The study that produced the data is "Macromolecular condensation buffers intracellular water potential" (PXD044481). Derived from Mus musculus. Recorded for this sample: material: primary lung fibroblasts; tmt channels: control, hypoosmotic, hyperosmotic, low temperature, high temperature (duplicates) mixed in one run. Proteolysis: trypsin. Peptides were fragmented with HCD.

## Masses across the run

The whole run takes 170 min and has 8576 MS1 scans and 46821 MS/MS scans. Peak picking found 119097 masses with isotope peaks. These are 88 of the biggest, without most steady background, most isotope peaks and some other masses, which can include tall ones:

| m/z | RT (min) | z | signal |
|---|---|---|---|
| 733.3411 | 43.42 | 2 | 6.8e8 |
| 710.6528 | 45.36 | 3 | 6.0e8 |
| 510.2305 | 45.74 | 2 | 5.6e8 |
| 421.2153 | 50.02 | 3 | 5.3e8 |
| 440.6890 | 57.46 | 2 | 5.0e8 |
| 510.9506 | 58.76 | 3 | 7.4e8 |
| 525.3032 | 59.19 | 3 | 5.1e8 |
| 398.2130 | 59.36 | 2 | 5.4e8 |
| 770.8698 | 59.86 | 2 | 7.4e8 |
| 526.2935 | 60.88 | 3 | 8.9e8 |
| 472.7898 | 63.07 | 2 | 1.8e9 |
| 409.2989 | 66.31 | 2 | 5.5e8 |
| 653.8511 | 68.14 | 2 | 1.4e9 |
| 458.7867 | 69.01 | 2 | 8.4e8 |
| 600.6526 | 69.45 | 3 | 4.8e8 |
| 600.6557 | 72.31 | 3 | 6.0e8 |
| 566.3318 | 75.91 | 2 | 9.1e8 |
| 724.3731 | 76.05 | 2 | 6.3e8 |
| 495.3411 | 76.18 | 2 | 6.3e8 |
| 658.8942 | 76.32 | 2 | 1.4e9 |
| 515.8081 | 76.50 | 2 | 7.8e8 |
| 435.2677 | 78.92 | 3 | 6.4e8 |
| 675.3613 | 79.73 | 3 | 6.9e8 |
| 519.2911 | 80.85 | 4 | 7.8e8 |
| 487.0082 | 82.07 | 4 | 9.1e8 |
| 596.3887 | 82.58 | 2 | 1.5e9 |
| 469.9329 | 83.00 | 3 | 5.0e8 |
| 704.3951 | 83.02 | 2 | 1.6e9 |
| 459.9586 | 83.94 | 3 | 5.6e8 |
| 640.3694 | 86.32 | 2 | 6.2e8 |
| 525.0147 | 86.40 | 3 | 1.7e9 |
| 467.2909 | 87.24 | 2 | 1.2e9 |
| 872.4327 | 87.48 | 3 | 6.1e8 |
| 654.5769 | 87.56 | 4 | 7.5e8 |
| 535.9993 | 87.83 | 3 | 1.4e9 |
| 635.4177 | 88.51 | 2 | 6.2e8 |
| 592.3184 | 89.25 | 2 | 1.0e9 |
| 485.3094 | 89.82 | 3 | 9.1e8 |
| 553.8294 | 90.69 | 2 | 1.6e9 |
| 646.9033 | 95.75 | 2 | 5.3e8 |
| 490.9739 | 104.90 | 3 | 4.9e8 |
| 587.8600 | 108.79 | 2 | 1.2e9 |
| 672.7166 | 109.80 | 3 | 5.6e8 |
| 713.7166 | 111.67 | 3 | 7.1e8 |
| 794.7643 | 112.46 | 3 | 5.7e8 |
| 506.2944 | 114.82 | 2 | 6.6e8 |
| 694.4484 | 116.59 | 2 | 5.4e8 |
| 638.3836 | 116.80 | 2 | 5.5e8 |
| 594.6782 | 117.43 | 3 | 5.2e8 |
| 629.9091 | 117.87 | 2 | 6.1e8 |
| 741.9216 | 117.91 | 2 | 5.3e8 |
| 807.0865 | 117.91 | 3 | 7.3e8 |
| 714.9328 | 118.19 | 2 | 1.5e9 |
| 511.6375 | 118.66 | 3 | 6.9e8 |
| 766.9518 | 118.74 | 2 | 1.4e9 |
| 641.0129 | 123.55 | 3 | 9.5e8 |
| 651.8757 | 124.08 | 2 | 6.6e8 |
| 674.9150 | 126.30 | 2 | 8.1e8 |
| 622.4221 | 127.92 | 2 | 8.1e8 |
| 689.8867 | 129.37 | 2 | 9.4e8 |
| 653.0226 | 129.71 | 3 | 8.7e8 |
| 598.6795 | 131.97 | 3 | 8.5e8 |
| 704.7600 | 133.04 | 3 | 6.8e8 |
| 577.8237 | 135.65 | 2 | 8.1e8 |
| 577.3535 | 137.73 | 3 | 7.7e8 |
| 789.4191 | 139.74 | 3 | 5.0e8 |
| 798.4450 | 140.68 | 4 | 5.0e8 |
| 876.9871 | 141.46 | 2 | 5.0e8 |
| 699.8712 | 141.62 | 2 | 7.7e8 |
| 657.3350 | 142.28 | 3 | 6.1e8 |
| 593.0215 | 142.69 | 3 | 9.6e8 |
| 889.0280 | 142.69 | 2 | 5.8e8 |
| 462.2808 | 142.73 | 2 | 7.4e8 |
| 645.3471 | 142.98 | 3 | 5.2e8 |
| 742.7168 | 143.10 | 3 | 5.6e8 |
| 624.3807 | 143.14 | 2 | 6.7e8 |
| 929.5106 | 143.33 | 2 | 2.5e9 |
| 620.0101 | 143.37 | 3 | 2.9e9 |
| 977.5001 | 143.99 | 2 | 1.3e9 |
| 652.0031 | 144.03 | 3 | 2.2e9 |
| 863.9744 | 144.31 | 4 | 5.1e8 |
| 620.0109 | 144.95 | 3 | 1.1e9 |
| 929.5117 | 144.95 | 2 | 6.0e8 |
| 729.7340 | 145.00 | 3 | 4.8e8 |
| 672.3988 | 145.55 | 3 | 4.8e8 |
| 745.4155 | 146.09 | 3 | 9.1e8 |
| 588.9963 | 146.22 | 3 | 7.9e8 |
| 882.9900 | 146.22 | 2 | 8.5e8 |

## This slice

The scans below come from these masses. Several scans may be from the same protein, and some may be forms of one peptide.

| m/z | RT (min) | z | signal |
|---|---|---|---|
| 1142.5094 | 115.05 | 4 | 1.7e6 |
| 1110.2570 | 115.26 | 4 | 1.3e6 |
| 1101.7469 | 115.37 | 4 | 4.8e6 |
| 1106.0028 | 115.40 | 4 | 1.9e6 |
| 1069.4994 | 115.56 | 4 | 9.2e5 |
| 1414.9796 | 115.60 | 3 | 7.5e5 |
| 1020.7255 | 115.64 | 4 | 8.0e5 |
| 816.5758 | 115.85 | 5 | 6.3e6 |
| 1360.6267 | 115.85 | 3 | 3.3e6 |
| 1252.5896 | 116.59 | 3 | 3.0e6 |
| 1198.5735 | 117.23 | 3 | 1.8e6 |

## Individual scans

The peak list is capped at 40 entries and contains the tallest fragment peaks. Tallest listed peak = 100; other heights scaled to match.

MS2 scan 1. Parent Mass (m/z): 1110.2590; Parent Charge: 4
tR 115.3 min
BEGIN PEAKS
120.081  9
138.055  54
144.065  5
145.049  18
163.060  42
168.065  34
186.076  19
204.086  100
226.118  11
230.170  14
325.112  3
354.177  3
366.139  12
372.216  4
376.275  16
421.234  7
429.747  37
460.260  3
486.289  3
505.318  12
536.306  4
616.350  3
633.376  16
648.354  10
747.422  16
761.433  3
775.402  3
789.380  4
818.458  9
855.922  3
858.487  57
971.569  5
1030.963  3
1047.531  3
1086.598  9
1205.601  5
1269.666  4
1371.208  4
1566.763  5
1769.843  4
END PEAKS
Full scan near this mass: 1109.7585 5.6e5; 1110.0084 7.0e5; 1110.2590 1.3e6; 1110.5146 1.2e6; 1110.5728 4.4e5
What it could be: no peptide assigned

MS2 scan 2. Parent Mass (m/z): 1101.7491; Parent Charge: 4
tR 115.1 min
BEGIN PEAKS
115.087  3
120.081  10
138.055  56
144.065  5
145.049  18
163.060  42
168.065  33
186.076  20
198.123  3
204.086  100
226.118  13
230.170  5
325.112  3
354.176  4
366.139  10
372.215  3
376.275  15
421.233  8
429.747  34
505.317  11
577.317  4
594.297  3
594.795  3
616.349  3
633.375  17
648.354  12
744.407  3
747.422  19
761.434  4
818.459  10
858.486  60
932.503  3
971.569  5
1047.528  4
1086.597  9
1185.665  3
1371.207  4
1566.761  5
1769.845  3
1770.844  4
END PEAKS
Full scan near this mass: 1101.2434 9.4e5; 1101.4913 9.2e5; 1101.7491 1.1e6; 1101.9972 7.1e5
What it could be: no peptide assigned

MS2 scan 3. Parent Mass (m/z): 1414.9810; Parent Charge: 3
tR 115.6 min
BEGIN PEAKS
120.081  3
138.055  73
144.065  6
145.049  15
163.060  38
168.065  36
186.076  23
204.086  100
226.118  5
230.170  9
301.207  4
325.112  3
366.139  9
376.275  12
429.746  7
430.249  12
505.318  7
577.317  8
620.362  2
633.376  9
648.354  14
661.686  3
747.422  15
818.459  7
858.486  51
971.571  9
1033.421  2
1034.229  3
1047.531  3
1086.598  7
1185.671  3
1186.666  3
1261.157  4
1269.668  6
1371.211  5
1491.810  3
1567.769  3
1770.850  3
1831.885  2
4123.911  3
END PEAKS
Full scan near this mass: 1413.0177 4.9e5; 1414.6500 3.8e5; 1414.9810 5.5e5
What it could be: unidentified

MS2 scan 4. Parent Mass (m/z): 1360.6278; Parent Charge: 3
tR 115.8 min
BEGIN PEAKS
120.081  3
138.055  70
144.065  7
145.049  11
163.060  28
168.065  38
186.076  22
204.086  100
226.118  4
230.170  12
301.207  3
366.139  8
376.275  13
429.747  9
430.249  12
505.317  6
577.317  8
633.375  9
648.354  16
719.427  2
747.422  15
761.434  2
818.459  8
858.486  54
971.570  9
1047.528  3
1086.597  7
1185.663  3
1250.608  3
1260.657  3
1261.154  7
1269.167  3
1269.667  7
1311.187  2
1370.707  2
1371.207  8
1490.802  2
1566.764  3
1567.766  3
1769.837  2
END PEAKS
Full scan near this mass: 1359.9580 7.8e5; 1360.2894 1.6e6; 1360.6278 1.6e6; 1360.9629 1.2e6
What it could be: {"[TMT6plex]-AEFAVAN[Glycan:HexNAc2Hex7]DTGFVDIPQQEK[TMT6plex] isolated at M+2": "strong, 90%"}
Source protein: Procathepsin L (Ctsl, P06797)
Labelled peaks:
- imm F, 120.081
- HexNAc fragment, 138.055
- HexNAc fragment, 144.065
- HexNAc-2H2O, 168.065
- HexNAc-H2O, 186.076
- HexNAc, 204.086
- int PQ, 226.118
- cleaved tag, 230.170
- b_1, 301.207
- HexHexNAc, 366.139
- y_1, 376.275
- y_5 2+, 429.747
- b_2, 430.249
- y_2, 505.317
- b_3, 577.317
- y_3, 633.375
- b_4, 648.354
- a_5, 719.427
- b_5, 747.422
- y_4, 761.434
- b_6, 818.459
- y_5, 858.486
- y_6, 971.570
- b_8, 1047.528
- y_7, 1086.597
- y_8, 1185.663
- Y0 2+, 1269.167
- Y0 2+ isotope, 1269.667
- Y1 2+, 1370.707
- Y1 2+ isotope, 1371.207
- y_11, 1490.802
- b_13, 1566.764
- b_13 isotope, 1567.766

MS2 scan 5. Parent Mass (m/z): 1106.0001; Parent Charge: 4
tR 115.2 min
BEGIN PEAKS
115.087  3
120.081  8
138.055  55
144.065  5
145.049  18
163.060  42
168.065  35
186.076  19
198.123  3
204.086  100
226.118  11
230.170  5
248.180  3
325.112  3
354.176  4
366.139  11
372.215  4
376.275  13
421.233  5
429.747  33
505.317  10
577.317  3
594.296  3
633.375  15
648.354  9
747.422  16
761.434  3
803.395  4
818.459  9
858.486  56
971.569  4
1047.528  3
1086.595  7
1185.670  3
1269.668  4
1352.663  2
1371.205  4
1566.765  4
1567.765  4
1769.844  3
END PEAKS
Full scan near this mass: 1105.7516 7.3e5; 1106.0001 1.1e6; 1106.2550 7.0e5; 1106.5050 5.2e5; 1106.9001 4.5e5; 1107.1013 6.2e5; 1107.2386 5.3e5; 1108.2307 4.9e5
What it could be: no peptide assigned

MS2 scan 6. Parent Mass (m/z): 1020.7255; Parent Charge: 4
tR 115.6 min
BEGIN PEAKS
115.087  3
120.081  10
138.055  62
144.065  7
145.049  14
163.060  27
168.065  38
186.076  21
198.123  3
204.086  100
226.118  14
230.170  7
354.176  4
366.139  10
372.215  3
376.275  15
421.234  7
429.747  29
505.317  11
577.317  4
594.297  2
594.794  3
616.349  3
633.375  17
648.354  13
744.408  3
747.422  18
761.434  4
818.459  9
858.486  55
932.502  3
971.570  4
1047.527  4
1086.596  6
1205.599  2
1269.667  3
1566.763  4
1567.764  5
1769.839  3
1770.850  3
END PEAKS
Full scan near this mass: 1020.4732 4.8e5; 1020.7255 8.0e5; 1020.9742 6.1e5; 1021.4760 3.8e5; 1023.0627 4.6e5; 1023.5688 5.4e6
What it could be: unknown

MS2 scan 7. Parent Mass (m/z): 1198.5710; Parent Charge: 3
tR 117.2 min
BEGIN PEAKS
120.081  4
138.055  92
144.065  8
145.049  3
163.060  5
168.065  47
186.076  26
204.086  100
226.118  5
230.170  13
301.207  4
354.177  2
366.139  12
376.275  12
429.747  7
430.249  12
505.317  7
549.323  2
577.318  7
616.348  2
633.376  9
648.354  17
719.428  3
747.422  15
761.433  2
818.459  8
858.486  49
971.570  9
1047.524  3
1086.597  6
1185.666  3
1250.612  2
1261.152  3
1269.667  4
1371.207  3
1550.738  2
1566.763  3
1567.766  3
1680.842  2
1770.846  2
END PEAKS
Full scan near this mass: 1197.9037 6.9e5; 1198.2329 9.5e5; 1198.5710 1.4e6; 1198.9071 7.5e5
What it could be: no peptide assigned

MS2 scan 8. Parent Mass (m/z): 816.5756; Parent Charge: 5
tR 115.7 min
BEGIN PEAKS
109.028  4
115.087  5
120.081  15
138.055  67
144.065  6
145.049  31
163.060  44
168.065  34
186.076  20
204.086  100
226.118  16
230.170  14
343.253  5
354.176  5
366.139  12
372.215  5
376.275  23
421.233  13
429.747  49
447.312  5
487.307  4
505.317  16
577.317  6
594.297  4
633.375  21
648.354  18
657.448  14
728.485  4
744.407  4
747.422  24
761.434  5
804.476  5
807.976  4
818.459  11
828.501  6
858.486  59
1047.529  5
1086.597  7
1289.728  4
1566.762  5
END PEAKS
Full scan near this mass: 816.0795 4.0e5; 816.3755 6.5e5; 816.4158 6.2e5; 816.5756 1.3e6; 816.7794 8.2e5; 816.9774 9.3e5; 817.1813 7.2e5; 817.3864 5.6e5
What it could be: no peptide assigned

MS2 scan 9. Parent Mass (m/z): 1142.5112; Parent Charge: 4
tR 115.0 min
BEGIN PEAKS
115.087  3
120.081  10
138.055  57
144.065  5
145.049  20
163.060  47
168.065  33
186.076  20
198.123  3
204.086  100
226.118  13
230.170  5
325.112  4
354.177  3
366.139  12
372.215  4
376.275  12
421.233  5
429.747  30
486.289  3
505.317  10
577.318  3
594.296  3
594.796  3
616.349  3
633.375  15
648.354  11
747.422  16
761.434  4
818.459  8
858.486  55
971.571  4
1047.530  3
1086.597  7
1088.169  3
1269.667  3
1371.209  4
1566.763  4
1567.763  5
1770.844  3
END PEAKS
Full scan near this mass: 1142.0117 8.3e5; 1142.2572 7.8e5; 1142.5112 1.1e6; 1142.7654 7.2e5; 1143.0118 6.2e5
What it could be: none found

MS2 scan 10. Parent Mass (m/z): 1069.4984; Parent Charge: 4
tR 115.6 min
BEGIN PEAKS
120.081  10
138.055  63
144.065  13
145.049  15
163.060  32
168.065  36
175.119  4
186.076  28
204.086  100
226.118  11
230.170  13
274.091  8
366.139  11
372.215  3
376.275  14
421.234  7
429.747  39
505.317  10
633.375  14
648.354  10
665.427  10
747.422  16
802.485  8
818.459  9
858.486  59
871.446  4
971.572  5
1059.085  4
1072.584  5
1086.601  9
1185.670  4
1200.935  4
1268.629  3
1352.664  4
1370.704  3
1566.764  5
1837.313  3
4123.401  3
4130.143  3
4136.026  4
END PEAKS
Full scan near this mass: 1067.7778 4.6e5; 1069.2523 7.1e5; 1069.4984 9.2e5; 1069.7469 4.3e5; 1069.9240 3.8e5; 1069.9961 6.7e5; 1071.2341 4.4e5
What it could be: no reliable match

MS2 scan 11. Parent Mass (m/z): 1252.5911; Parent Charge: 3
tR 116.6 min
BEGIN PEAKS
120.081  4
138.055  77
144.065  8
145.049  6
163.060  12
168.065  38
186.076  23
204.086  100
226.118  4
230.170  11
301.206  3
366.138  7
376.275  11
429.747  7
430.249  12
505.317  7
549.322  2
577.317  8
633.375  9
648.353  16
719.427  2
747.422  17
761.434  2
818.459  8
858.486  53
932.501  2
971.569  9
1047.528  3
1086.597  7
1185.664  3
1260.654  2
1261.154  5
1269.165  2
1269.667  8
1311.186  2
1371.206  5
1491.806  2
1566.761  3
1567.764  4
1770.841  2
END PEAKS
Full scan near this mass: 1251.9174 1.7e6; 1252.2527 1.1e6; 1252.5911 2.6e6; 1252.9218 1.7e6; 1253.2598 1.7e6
What it could be: no reliable match

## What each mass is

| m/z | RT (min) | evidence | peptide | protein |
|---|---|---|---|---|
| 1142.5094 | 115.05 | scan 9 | not assigned | - |
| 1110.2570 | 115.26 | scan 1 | not assigned | - |
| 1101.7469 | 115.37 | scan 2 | not assigned | - |
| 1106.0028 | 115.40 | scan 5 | not assigned | - |
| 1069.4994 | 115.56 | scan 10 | not assigned | - |
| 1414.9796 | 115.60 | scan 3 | not assigned | - |
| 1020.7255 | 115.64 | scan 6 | not assigned | - |
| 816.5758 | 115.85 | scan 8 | not assigned | - |
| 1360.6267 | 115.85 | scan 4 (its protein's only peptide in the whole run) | [TMT6plex]-AEFAVAN[Glycan:HexNAc2Hex7]DTGFVDIPQQEK[TMT6plex] isolated at M+2 | Ctsl (rests on one peptide) |
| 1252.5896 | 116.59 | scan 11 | not assigned | - |
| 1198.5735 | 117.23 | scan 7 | not assigned | - |